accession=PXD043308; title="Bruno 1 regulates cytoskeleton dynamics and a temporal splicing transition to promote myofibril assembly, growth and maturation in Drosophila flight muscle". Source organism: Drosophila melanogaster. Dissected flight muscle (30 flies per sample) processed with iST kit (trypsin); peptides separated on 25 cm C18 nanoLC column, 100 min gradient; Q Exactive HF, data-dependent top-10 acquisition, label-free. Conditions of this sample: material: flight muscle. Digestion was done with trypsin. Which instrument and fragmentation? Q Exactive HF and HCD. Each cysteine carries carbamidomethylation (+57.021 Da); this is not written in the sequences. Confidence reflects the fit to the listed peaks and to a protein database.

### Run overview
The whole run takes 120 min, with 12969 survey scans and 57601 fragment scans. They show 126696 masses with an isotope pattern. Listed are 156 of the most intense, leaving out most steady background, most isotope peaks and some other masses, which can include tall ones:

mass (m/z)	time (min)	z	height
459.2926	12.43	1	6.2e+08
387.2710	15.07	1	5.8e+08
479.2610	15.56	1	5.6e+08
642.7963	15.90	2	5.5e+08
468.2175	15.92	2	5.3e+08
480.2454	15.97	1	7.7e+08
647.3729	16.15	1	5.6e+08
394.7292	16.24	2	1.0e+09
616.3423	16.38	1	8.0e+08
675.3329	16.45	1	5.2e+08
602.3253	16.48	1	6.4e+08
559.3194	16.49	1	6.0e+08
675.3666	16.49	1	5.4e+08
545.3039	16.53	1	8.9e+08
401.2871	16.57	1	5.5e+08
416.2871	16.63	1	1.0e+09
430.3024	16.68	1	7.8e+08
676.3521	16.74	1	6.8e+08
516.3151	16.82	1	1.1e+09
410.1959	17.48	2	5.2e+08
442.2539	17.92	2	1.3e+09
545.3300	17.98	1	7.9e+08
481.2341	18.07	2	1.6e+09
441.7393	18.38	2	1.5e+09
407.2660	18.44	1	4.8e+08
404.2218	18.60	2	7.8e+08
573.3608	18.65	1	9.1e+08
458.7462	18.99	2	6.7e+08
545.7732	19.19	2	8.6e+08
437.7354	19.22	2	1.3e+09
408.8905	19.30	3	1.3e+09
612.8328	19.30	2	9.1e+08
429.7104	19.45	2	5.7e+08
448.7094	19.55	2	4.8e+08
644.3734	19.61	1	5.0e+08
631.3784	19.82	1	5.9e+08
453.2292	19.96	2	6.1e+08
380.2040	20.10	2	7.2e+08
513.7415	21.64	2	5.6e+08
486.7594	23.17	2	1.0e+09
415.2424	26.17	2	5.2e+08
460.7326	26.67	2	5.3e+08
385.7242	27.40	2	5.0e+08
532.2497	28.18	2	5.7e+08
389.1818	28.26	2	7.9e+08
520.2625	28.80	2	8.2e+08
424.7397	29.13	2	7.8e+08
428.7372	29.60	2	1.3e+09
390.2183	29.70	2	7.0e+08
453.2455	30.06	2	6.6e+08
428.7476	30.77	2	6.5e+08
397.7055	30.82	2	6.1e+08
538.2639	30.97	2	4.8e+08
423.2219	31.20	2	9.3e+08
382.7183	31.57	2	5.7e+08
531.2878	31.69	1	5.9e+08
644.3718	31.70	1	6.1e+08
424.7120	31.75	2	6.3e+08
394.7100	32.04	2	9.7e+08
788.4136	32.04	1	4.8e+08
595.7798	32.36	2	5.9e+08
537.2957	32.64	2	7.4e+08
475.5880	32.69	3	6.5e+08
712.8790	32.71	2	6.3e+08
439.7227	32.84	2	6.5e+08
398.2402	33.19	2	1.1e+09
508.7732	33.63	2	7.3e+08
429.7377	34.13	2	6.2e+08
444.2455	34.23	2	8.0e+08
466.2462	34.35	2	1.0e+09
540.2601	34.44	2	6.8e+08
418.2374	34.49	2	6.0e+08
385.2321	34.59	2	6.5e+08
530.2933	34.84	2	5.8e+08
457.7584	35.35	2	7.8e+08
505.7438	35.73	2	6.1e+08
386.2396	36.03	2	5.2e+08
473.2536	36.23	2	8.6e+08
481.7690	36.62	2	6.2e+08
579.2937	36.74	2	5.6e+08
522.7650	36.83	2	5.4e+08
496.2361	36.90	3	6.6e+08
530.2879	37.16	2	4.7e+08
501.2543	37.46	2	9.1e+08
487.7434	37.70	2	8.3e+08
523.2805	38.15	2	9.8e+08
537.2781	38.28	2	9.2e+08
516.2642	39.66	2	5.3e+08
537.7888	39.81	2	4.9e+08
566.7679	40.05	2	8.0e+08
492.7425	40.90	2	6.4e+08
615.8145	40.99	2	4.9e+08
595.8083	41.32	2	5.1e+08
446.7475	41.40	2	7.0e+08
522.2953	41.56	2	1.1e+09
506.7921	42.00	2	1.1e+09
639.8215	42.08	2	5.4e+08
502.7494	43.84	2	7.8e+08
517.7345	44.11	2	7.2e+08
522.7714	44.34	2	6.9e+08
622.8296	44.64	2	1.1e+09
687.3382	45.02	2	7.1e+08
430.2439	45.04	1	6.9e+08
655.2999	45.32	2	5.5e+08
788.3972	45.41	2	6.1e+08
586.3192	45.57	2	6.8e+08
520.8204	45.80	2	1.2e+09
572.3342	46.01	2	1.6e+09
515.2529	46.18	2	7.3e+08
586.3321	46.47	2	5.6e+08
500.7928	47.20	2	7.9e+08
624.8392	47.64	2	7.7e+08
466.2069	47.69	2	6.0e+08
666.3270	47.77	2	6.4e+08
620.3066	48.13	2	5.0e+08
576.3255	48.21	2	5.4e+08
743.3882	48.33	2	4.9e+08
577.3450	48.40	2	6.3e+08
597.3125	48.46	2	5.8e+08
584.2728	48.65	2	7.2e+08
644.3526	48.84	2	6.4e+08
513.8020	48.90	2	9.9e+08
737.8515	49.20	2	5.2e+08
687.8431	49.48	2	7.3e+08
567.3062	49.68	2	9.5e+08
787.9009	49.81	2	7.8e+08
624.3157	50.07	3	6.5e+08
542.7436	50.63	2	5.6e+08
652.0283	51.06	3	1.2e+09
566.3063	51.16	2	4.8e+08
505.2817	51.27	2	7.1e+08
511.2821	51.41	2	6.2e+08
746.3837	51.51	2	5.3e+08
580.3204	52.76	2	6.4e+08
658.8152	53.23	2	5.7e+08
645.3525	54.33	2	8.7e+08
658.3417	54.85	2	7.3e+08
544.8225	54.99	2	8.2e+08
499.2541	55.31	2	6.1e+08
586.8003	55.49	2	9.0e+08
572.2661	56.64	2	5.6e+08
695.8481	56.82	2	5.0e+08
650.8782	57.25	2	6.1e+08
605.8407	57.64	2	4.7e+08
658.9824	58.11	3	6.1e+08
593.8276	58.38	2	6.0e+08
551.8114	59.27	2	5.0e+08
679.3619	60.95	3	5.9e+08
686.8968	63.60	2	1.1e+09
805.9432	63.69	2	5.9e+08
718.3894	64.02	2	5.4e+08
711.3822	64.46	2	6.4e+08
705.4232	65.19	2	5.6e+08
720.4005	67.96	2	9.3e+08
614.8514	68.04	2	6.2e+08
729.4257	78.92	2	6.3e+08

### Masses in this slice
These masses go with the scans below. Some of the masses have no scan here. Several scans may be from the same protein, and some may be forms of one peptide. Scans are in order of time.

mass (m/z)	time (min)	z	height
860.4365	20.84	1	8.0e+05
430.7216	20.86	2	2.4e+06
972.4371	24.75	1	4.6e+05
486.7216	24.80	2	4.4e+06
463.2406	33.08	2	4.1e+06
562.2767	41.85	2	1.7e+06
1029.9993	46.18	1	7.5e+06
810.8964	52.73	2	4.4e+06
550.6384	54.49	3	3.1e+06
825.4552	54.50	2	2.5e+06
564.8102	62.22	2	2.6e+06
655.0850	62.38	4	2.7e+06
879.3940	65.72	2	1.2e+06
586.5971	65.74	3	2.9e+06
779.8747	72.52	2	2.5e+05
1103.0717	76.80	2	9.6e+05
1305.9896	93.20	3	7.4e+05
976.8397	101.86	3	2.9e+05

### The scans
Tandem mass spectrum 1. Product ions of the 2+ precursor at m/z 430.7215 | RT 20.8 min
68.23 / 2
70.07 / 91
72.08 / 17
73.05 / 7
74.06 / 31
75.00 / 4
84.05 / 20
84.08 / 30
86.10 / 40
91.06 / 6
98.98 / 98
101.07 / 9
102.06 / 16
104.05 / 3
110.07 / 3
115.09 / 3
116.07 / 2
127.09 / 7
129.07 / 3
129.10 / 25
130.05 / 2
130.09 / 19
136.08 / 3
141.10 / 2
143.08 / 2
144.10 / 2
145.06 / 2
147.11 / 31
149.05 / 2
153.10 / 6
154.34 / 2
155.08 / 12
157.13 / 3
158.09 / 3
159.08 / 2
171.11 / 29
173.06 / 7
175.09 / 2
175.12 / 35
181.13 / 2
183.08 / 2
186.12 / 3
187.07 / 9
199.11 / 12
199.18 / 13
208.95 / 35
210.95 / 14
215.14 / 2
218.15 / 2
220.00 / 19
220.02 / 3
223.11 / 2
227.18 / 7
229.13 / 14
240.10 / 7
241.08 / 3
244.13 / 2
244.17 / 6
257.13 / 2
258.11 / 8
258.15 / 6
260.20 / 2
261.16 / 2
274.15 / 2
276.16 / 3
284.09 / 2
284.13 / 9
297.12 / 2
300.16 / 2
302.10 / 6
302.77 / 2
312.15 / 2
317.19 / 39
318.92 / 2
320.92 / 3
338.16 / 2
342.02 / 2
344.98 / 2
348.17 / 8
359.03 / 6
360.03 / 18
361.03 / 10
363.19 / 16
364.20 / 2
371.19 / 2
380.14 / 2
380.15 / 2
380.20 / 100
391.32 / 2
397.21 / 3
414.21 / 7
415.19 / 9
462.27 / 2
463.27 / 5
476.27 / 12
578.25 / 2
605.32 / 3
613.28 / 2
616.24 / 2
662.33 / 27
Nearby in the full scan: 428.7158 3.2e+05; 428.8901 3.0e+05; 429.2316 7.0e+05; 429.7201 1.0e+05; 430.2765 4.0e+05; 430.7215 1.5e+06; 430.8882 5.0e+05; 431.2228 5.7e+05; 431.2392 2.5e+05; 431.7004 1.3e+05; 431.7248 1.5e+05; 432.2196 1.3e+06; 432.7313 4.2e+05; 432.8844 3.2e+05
Best match: TPGELSEK, 99%
Annotation: 380.20 = y7(2+) | 70.07 = imm(P) | 86.10 = imm(L/I) | 74.06 = a1 | 147.11 = y1 | 84.08 = imm(K-17) | 171.11 = a2 | 662.33 = y6 | 129.10 = y1-18 | 84.05 = imm(E-18) | 130.09 = y1-17 | 102.06 = imm(E) | 363.19 = y3 | 476.27 = y4 | 199.11 = b2 | 284.13 = PGE internal | 258.15 = y2-18 | 276.16 = y2 | 605.32 = y5 | 397.21 = PGEL internal | 613.28 = PGELSE internal | 300.16 = GEL internal | 371.19 = y7-18(2+)

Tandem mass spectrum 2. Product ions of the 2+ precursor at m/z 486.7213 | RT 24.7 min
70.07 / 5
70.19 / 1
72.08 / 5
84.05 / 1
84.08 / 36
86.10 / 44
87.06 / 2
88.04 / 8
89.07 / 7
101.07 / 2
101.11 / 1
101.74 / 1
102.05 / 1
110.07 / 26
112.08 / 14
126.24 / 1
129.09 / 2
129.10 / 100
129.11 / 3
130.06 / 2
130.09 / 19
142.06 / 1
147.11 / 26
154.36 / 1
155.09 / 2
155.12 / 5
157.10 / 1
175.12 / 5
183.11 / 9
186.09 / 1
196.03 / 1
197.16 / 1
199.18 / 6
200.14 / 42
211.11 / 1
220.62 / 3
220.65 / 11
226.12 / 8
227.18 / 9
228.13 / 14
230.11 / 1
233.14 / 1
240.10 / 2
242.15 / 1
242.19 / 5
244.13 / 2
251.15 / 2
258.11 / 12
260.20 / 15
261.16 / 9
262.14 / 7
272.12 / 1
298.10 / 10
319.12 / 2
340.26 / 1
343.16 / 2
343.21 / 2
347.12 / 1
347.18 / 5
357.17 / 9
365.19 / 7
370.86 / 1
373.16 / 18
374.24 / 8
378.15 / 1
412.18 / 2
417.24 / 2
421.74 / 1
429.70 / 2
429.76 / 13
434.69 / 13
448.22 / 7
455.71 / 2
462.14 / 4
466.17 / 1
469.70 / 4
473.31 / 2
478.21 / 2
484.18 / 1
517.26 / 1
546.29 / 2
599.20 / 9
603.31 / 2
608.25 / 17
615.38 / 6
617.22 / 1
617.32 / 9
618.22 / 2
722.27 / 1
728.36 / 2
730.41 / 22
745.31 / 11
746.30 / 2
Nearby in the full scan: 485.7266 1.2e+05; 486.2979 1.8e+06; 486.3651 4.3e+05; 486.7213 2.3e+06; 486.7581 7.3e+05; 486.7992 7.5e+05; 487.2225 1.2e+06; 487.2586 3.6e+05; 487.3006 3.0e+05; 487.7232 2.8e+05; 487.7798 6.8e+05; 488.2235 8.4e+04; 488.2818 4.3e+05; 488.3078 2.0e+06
Best match: NLHCWDK, 99%
Annotation: 129.10 = y1-18 | 86.10 = imm(L/I) | 200.14 = a2 | 84.08 = imm(K-17) | 110.07 = imm(H) | 147.11 = y1 | 130.09 = y1-17 | 373.16 = y5(2+) | 608.25 = y4 | 228.13 = b2 | 745.31 = y5 | 599.20 = HCWD internal | 88.04 = imm(D) | 448.22 = y3 | 262.14 = y2 | 365.19 = b3 | 347.18 = b3-18 | 462.14 = CWD internal | 87.06 = a1 | 429.70 = y6(2+) | 478.21 = precursor-17(2+) | 244.13 = y2-18 | 484.18 = HCW internal | 211.11 = b2-17 | 101.11 = imm(K)

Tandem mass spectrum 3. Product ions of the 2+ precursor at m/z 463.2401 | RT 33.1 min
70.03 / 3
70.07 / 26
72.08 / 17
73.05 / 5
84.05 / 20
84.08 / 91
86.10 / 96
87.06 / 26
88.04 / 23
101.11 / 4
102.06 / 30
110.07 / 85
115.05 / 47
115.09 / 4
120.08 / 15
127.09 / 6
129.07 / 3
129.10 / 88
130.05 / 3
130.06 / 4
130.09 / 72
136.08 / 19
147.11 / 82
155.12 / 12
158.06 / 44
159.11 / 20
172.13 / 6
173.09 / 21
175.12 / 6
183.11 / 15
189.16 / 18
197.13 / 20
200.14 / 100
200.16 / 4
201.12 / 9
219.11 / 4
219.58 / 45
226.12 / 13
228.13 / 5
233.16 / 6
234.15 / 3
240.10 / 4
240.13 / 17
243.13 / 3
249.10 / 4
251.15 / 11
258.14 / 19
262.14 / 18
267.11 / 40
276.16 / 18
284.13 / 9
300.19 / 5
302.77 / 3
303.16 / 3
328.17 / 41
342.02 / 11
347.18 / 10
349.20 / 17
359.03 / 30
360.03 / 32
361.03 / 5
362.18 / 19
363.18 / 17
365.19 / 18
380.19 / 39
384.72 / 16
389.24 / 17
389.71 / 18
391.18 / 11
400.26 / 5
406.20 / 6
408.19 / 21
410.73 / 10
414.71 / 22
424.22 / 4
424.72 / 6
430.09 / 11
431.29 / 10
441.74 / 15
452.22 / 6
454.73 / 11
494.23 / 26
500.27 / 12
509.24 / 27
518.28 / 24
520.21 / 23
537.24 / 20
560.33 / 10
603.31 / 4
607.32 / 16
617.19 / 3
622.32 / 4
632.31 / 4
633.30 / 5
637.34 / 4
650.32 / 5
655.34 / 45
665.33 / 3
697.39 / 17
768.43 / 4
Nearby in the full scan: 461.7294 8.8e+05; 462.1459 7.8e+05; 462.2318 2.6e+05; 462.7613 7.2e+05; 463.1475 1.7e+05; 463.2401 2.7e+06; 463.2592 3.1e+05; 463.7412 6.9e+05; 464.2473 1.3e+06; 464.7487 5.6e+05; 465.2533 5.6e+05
Best match: YPFELEK, 35%; or something else, 65%
Annotation: 86.10 = imm(L/I) | 84.08 = imm(K-17) | 129.10 = y1-18 | 147.11 = y1 | 130.09 = y1-17 | 380.19 = a3 | 102.06 = imm(E) | 509.24 = a4 | 70.07 = imm(P) | 518.28 = y4 | 408.19 = b3 | 84.05 = imm(E-18) | 537.24 = b4 | 258.14 = y2-18 | 136.08 = imm(Y) | 276.16 = y2 | 389.24 = y3 | 120.08 = imm(F) | 500.27 = y4-18 | 454.73 = precursor-17(2+) | 650.32 = b5 | 622.32 = a5 | 101.11 = imm(K) | 632.31 = b5-18

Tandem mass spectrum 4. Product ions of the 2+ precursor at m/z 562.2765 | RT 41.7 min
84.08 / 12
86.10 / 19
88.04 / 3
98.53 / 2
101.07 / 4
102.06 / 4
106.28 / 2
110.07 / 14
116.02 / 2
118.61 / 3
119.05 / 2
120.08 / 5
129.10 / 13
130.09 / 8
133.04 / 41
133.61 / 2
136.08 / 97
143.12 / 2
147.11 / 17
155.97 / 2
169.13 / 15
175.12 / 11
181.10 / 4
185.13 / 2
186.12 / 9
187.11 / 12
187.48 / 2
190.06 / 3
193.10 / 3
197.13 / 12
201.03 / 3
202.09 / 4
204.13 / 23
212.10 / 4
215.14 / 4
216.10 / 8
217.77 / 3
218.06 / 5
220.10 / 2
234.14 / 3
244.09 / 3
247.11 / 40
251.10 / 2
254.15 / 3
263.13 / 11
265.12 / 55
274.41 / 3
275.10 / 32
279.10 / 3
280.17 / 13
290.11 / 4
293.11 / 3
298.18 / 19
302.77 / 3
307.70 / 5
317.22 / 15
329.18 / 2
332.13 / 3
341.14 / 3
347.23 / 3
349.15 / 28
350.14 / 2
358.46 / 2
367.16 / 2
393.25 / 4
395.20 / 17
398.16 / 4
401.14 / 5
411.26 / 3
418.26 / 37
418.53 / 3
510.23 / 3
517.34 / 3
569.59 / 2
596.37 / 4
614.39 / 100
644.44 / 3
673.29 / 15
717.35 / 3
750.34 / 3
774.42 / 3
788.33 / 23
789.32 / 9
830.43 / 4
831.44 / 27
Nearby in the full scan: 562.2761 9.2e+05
Best match: EYGCPVTLGK, 99%
Annotation: 614.39 = y6 | 136.08 = imm(Y) | 265.12 = a2 | 133.04 = imm(C(cam)) | 418.26 = y4 | 275.10 = b2-18 | 831.44 = y8 | 204.13 = y2 | 86.10 = imm(L/I) | 298.18 = PVT internal | 147.11 = y1 | 317.22 = y3 | 169.13 = PV-28 internal | 129.10 = y1-18 | 280.17 = PVT-18 internal | 197.13 = PV internal | 84.08 = imm(K-17) | 187.11 = y2-17 | 186.12 = y2-18 | 789.32 = b7-18 | 130.09 = y1-17 | 218.06 = GC internal | 307.70 = y6(2+) | 596.37 = y6-18 | 215.14 = TL internal | 102.06 = a1 | 774.42 = y7 | 293.11 = b2 | 190.06 = GC-28 internal | 411.26 = PVTL internal | 517.34 = y5 | 332.13 = b3-18 | 350.14 = b3

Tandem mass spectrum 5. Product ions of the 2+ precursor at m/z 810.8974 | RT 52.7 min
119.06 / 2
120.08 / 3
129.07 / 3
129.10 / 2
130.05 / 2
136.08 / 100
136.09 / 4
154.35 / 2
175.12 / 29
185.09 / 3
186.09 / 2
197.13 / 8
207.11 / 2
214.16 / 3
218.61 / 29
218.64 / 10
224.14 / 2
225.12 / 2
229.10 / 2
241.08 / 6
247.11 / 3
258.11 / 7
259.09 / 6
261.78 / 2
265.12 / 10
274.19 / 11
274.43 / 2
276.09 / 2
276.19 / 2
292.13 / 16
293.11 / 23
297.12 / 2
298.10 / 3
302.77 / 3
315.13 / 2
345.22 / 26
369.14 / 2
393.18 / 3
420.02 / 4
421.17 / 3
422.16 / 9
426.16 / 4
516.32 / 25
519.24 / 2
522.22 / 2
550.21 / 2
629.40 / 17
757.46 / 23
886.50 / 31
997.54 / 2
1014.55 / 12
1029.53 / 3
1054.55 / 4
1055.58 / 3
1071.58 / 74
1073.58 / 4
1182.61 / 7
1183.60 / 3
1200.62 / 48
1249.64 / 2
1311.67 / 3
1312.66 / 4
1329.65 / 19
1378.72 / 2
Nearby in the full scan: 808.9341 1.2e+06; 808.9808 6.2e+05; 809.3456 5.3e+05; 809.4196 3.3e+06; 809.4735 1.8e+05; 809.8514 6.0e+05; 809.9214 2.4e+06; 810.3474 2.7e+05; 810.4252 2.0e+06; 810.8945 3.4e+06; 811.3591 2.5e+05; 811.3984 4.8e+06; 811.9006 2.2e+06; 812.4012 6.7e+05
Best match: unidentified

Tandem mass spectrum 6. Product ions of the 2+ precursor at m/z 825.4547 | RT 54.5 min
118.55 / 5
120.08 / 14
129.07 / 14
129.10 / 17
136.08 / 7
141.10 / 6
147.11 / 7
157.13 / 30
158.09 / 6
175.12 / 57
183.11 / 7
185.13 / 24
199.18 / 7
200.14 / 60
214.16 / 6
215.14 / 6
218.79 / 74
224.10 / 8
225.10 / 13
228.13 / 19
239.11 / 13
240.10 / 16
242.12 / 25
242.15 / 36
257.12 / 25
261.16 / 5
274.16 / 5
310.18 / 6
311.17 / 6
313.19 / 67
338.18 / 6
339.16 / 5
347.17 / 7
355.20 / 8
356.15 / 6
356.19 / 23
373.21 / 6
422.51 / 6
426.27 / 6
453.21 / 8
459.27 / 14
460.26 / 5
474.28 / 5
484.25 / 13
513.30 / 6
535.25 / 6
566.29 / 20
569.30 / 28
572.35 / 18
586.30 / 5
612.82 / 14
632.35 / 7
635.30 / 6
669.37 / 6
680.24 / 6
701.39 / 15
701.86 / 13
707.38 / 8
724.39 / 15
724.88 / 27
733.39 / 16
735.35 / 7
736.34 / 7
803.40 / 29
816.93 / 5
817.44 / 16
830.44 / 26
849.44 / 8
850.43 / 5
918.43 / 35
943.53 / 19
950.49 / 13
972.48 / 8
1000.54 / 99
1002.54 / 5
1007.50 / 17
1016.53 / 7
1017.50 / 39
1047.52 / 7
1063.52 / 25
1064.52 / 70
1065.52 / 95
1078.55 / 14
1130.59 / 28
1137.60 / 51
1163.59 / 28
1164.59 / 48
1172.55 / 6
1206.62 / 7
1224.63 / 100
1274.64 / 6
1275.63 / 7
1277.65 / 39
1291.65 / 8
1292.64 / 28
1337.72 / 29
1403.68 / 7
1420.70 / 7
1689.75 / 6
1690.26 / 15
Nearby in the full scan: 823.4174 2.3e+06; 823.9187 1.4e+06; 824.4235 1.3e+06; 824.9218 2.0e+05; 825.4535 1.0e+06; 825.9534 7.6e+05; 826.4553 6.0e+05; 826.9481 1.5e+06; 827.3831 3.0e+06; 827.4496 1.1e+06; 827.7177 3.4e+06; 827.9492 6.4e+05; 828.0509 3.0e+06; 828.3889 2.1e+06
Best match: ALQISHGIEEIGNIR, 99%
Annotation: 1224.63 = y11 | 1000.54 = y9 | 313.19 = b3 | 175.12 = y1 | 1137.60 = y10 | 157.13 = a2 | 1337.72 = y12 | 569.30 = y10(2+) | 724.88 = y13-17(2+) | 830.44 = y7 | 185.13 = b2 | 943.53 = y8 | 572.35 = y5 | 733.39 = y13(2+) | 724.39 = y13-18(2+) | 701.39 = y6 | 459.27 = y4 | 612.82 = y11(2+) | 1078.55 = b10 | 707.38 = b7 | 1206.62 = y11-18 | 632.35 = b6-18 | 338.18 = ISH internal | 669.37 = y12(2+) | 426.27 = b4 | 513.30 = b5 | 158.09 = y1-17 | 816.93 = precursor-17(2+)

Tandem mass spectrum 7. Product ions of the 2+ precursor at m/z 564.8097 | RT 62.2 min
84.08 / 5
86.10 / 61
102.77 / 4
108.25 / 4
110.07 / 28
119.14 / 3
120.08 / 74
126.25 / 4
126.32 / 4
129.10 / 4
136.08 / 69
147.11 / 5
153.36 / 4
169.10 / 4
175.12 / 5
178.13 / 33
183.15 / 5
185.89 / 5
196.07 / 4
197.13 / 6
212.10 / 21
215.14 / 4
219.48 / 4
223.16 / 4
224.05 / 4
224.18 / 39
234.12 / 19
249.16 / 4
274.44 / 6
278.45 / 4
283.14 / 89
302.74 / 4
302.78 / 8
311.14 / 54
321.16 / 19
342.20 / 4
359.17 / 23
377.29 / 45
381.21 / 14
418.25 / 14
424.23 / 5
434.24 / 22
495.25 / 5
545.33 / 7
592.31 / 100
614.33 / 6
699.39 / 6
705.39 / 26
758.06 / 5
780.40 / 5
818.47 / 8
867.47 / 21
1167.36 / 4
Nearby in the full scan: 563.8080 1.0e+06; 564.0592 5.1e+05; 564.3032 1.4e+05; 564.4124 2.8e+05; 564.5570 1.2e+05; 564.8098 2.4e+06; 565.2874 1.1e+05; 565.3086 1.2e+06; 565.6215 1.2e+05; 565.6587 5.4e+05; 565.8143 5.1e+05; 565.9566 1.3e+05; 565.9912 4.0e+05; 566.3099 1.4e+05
Best match: FYIIPNFSK, 99%
Annotation: 592.31 = y5 | 283.14 = a2 | 120.08 = imm(F) | 136.08 = imm(Y) | 86.10 = imm(L/I) | 311.14 = b2 | 705.39 = y6 | 359.17 = PNF internal | 212.10 = PN internal | 381.21 = y3 | 818.47 = y7 | 495.25 = y4 | 84.08 = imm(K-17) | 147.11 = y1 | 424.23 = b3 | 129.10 = y1-18

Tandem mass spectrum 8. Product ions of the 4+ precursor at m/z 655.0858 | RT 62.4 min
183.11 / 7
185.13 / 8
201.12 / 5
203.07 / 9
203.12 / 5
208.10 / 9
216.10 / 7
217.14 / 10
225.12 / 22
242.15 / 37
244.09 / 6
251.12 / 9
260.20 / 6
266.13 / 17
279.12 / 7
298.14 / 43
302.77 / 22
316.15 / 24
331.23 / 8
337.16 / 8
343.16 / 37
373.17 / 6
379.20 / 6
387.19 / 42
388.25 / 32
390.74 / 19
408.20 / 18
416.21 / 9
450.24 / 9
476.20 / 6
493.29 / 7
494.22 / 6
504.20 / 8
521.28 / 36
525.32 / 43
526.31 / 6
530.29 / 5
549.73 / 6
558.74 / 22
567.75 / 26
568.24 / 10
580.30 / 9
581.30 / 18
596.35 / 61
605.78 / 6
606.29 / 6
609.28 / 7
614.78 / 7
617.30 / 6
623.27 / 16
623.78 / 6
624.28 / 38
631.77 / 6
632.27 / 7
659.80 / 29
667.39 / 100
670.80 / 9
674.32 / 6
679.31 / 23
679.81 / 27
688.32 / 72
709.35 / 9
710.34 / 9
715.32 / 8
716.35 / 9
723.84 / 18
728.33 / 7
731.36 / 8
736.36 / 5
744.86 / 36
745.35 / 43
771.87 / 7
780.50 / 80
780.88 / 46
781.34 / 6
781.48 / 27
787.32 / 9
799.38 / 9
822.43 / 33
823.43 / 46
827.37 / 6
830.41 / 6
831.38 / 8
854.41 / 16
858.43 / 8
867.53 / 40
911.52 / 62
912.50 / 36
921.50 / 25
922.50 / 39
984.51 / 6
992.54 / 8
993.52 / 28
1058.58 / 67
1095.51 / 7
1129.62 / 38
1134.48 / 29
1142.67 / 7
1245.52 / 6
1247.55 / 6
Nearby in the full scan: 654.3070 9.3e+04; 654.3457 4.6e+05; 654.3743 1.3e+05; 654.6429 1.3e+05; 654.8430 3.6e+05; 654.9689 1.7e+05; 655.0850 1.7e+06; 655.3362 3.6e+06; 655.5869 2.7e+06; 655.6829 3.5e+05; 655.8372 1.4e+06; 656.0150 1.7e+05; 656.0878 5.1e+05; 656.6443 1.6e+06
Best match: LQDGGHHIVDSSELAFMLAAHGAIK, 99%
Annotation: 667.39 = y7 | 688.32 = b13(2+) | 1058.58 = y10 | 911.52 = y9 | 596.35 = y6 | 525.32 = y5 | 745.35 = b14(2+) iso1 | 387.19 = b11(3+) | 1129.62 = y11 | 242.15 = b2 | 521.28 = y10-17(2+) | 744.86 = b14(2+) | 388.25 = y4 | 679.81 = b13-18(2+) iso1 | 679.31 = b13-18(2+) | 225.12 = b2-17 | 390.74 = y8(2+) | 266.13 = AHG internal | 858.43 = b8 | 331.23 = y3 | 337.16 = AAHG internal | 771.87 = b15-17(2+) | 373.17 = b7(2+) | 260.20 = y2

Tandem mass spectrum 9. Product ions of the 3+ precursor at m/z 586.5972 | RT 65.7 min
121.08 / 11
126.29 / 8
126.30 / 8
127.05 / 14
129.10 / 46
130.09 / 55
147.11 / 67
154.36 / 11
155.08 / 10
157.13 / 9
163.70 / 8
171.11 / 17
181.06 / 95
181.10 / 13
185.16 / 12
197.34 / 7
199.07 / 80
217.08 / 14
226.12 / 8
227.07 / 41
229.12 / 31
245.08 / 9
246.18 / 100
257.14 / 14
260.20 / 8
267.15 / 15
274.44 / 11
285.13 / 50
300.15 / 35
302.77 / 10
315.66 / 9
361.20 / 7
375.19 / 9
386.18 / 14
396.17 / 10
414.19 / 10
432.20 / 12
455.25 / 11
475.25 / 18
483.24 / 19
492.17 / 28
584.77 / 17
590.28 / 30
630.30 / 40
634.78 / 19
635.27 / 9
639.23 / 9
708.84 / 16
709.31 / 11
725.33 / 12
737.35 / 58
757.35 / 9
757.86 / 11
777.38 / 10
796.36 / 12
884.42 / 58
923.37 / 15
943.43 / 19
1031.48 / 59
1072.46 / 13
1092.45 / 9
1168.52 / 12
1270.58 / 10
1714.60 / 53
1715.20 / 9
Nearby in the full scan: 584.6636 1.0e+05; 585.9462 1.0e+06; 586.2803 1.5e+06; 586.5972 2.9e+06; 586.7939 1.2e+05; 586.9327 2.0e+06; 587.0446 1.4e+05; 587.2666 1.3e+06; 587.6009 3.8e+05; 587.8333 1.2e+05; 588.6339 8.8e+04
Best match: EDPTFHFFFDNDVK, 99%
Annotation: 246.18 = y2 | 147.11 = y1 | 1031.48 = y8 | 884.42 = y7 | 737.35 = y6 | 130.09 = y1-17 | 129.10 = y1-18 | 227.07 = b2-18 | 630.30 = PTFHF internal | 590.28 = y5 | 492.17 = FDND internal | 483.24 = PTFH internal | 475.25 = y4 | 584.77 = y9(2+) | 708.84 = y11(2+) | 386.18 = TFH internal | 217.08 = a2 | 1168.52 = b9 | 757.86 = y12(2+) iso1 | 757.35 = y12(2+) | 245.08 = b2 | 361.20 = y3

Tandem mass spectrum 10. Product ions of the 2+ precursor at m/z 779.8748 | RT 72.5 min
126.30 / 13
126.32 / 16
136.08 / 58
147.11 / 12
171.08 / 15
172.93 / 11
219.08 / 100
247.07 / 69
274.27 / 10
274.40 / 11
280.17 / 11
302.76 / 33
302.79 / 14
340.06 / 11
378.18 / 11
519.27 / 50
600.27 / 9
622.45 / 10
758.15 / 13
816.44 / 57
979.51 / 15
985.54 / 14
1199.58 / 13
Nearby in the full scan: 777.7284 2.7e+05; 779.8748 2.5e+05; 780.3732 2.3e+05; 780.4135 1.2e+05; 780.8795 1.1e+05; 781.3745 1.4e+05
Best match: DMIGYYPTVWWK, 99%
Annotation: 219.08 = a2 | 247.07 = b2 | 136.08 = imm(Y) | 816.44 = y6 | 519.27 = y3 | 979.51 = y7 | 1199.58 = y9 | 147.11 = y1

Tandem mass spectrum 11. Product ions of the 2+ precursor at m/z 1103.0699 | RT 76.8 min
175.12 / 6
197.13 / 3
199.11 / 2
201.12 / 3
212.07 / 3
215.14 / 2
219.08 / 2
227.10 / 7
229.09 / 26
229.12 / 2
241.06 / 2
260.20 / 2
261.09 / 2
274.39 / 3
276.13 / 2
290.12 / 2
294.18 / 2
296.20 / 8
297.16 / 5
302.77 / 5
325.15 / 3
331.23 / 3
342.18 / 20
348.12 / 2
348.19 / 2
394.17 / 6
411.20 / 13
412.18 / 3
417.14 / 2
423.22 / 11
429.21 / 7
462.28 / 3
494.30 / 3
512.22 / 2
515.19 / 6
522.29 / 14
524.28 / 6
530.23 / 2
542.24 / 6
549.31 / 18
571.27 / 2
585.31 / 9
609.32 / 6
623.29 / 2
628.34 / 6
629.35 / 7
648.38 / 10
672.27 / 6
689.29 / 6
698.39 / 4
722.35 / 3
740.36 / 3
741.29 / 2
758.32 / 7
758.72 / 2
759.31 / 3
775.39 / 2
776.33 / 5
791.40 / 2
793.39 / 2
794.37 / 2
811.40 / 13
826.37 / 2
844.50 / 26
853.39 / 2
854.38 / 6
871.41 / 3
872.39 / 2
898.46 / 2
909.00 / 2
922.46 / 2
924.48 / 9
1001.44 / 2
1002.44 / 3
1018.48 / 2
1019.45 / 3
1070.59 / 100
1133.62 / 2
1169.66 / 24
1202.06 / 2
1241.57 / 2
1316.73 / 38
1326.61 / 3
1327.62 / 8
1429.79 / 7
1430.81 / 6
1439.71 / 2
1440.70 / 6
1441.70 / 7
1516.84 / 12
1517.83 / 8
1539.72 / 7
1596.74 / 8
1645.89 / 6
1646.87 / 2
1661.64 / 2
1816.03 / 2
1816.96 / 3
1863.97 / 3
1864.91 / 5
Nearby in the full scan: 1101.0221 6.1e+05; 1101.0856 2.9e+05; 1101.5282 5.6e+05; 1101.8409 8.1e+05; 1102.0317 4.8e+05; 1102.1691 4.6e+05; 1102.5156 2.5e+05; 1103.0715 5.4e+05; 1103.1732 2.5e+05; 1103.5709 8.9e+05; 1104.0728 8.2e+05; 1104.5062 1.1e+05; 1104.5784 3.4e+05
Best match: NNLSMESIFVPEPVVSMAIK, 99%
Annotation: 1070.59 = y10 | 1316.73 = y12 | 844.50 = y8 | 229.09 = b2 | 1169.66 = y11 | 342.18 = b3 | 549.31 = y5 | 522.29 = PEPVV internal | 411.20 = b4-18 | 1516.84 = y14 | 423.22 = VPEP internal | 648.38 = y6 | 585.31 = PVVSMA internal | 296.20 = PVV internal | 758.32 = b7-18 | 227.10 = PE internal | 429.21 = b4 | 1441.70 = b13-18 iso1 | 1440.70 = b13-18 | 542.24 = b5-18 | 672.27 = b6-17 | 609.32 = PEPVVS internal | 1645.89 = y15 | 689.29 = b6 | 776.33 = b7 | 201.12 = LS internal | 412.18 = b4-17 | 212.07 = b2-17 | 871.41 = b8-18 | 1019.45 = b9-17 | 197.13 = VP internal | 1863.97 = y17 | 759.31 = b7-17 | 325.15 = b3-17 | 331.23 = y3 | 462.28 = y4 | 260.20 = y2 | 348.12 = SME internal | 1018.48 = b9-18 | 219.08 = SM internal | 872.39 = b8-17 | 199.11 = PE-28 internal | 261.09 = ME internal | 290.12 = SMA internal | 348.19 = SIF internal

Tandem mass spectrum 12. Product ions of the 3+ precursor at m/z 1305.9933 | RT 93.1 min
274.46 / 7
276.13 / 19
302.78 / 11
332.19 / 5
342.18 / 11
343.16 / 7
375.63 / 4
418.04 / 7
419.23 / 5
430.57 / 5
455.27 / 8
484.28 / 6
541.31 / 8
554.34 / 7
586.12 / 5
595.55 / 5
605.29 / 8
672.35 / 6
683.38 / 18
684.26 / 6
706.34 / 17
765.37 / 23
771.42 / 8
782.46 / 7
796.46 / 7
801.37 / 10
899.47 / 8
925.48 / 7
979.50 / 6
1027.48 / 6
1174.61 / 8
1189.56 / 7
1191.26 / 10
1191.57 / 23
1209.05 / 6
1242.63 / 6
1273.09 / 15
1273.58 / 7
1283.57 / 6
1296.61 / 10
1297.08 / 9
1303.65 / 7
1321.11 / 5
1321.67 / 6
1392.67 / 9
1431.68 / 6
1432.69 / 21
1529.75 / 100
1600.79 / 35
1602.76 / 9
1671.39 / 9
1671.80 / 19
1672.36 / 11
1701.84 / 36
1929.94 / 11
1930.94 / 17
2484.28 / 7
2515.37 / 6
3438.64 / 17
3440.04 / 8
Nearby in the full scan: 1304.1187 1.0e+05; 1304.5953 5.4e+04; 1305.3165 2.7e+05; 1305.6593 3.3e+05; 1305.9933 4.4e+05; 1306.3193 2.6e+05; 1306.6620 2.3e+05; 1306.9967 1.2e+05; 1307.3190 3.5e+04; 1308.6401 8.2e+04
Best match: EVFQNGSWQILEPIMLVEVTAPEEFQGAVMGHLSK as its M+2 isotope, 90%
Annotation: 1529.75 = y14 | 1701.84 = y16 | 1600.79 = y15 | 765.37 = y14(2+) | 1432.69 = y13 | 276.13 = FQ internal | 683.38 = PIMLVE internal | 1930.94 = y18 iso1 | 342.18 = PIM internal | 1929.94 = y18 | 455.27 = PIML internal | 541.31 = y5 | 1174.61 = y11 | 771.42 = y7 | 899.47 = y9 | 554.34 = PIMLV internal | 1303.65 = y12 | 1189.56 = b10 | 1431.68 = b12 | 672.35 = y6 | 484.28 = y4

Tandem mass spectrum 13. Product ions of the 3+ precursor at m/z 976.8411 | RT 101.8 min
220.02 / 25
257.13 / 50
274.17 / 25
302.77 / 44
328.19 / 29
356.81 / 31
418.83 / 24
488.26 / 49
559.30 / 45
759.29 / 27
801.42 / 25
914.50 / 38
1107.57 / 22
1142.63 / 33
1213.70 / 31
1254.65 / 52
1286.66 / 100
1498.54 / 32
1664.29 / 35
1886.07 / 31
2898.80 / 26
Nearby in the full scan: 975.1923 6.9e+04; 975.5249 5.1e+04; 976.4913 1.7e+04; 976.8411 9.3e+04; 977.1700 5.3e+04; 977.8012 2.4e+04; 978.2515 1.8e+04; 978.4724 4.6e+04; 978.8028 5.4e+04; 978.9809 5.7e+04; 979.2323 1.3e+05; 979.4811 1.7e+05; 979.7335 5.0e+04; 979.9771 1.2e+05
Best match: unassigned

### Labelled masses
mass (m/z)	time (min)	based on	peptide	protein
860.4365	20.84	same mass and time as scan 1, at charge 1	TPGELSEK	Transporter (Q6NND1)
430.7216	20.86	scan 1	TPGELSEK	Transporter (Q6NND1)
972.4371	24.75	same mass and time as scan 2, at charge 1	NLHCWDK	Transporter (Q6NND1)
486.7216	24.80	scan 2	NLHCWDK	Transporter (Q6NND1)
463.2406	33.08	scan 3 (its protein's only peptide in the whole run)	YPFELEK (only a guess)	nAChRalpha2, if the peptide is right (rests on one peptide)
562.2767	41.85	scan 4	EYGCPVTLGK	mEFG1
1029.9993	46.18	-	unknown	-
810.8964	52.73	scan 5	unknown	-
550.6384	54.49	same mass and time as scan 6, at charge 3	ALQISHGIEEIGNIR	Transporter (Q6NND1)
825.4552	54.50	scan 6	ALQISHGIEEIGNIR	Transporter (Q6NND1)
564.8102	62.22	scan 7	FYIIPNFSK	Transporter (Q6NND1)
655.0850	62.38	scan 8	LQDGGHHIVDSSELAFMLAAHGAIK	mEFG1
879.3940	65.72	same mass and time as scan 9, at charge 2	EDPTFHFFFDNDVK	mEFG1
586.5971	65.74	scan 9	EDPTFHFFFDNDVK	mEFG1
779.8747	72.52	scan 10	DMIGYYPTVWWK	Transporter (Q6NND1)
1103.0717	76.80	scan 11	NNLSMESIFVPEPVVSMAIK	mEFG1
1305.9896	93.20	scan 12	EVFQNGSWQILEPIMLVEVTAPEEFQGAVMGHLSK as its M+2 isotope	mEFG1
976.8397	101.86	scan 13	unknown	-

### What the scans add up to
- Scans 1, 2, 6, 7 and 10: 5 peptides of Transporter (CG1732, Q6NND1). These scans cover residues 195-201, 235-249, 308-316, 524-535 and 597-604 of its 636 residues.
- Scans 4, 8, 9, 11 and 12: 5 peptides of Elongation factor G, mitochondrial (mEFG1, Q9VM33). These scans cover residues 431-450, 470-483, 505-514 and 605-664 of its 745 residues.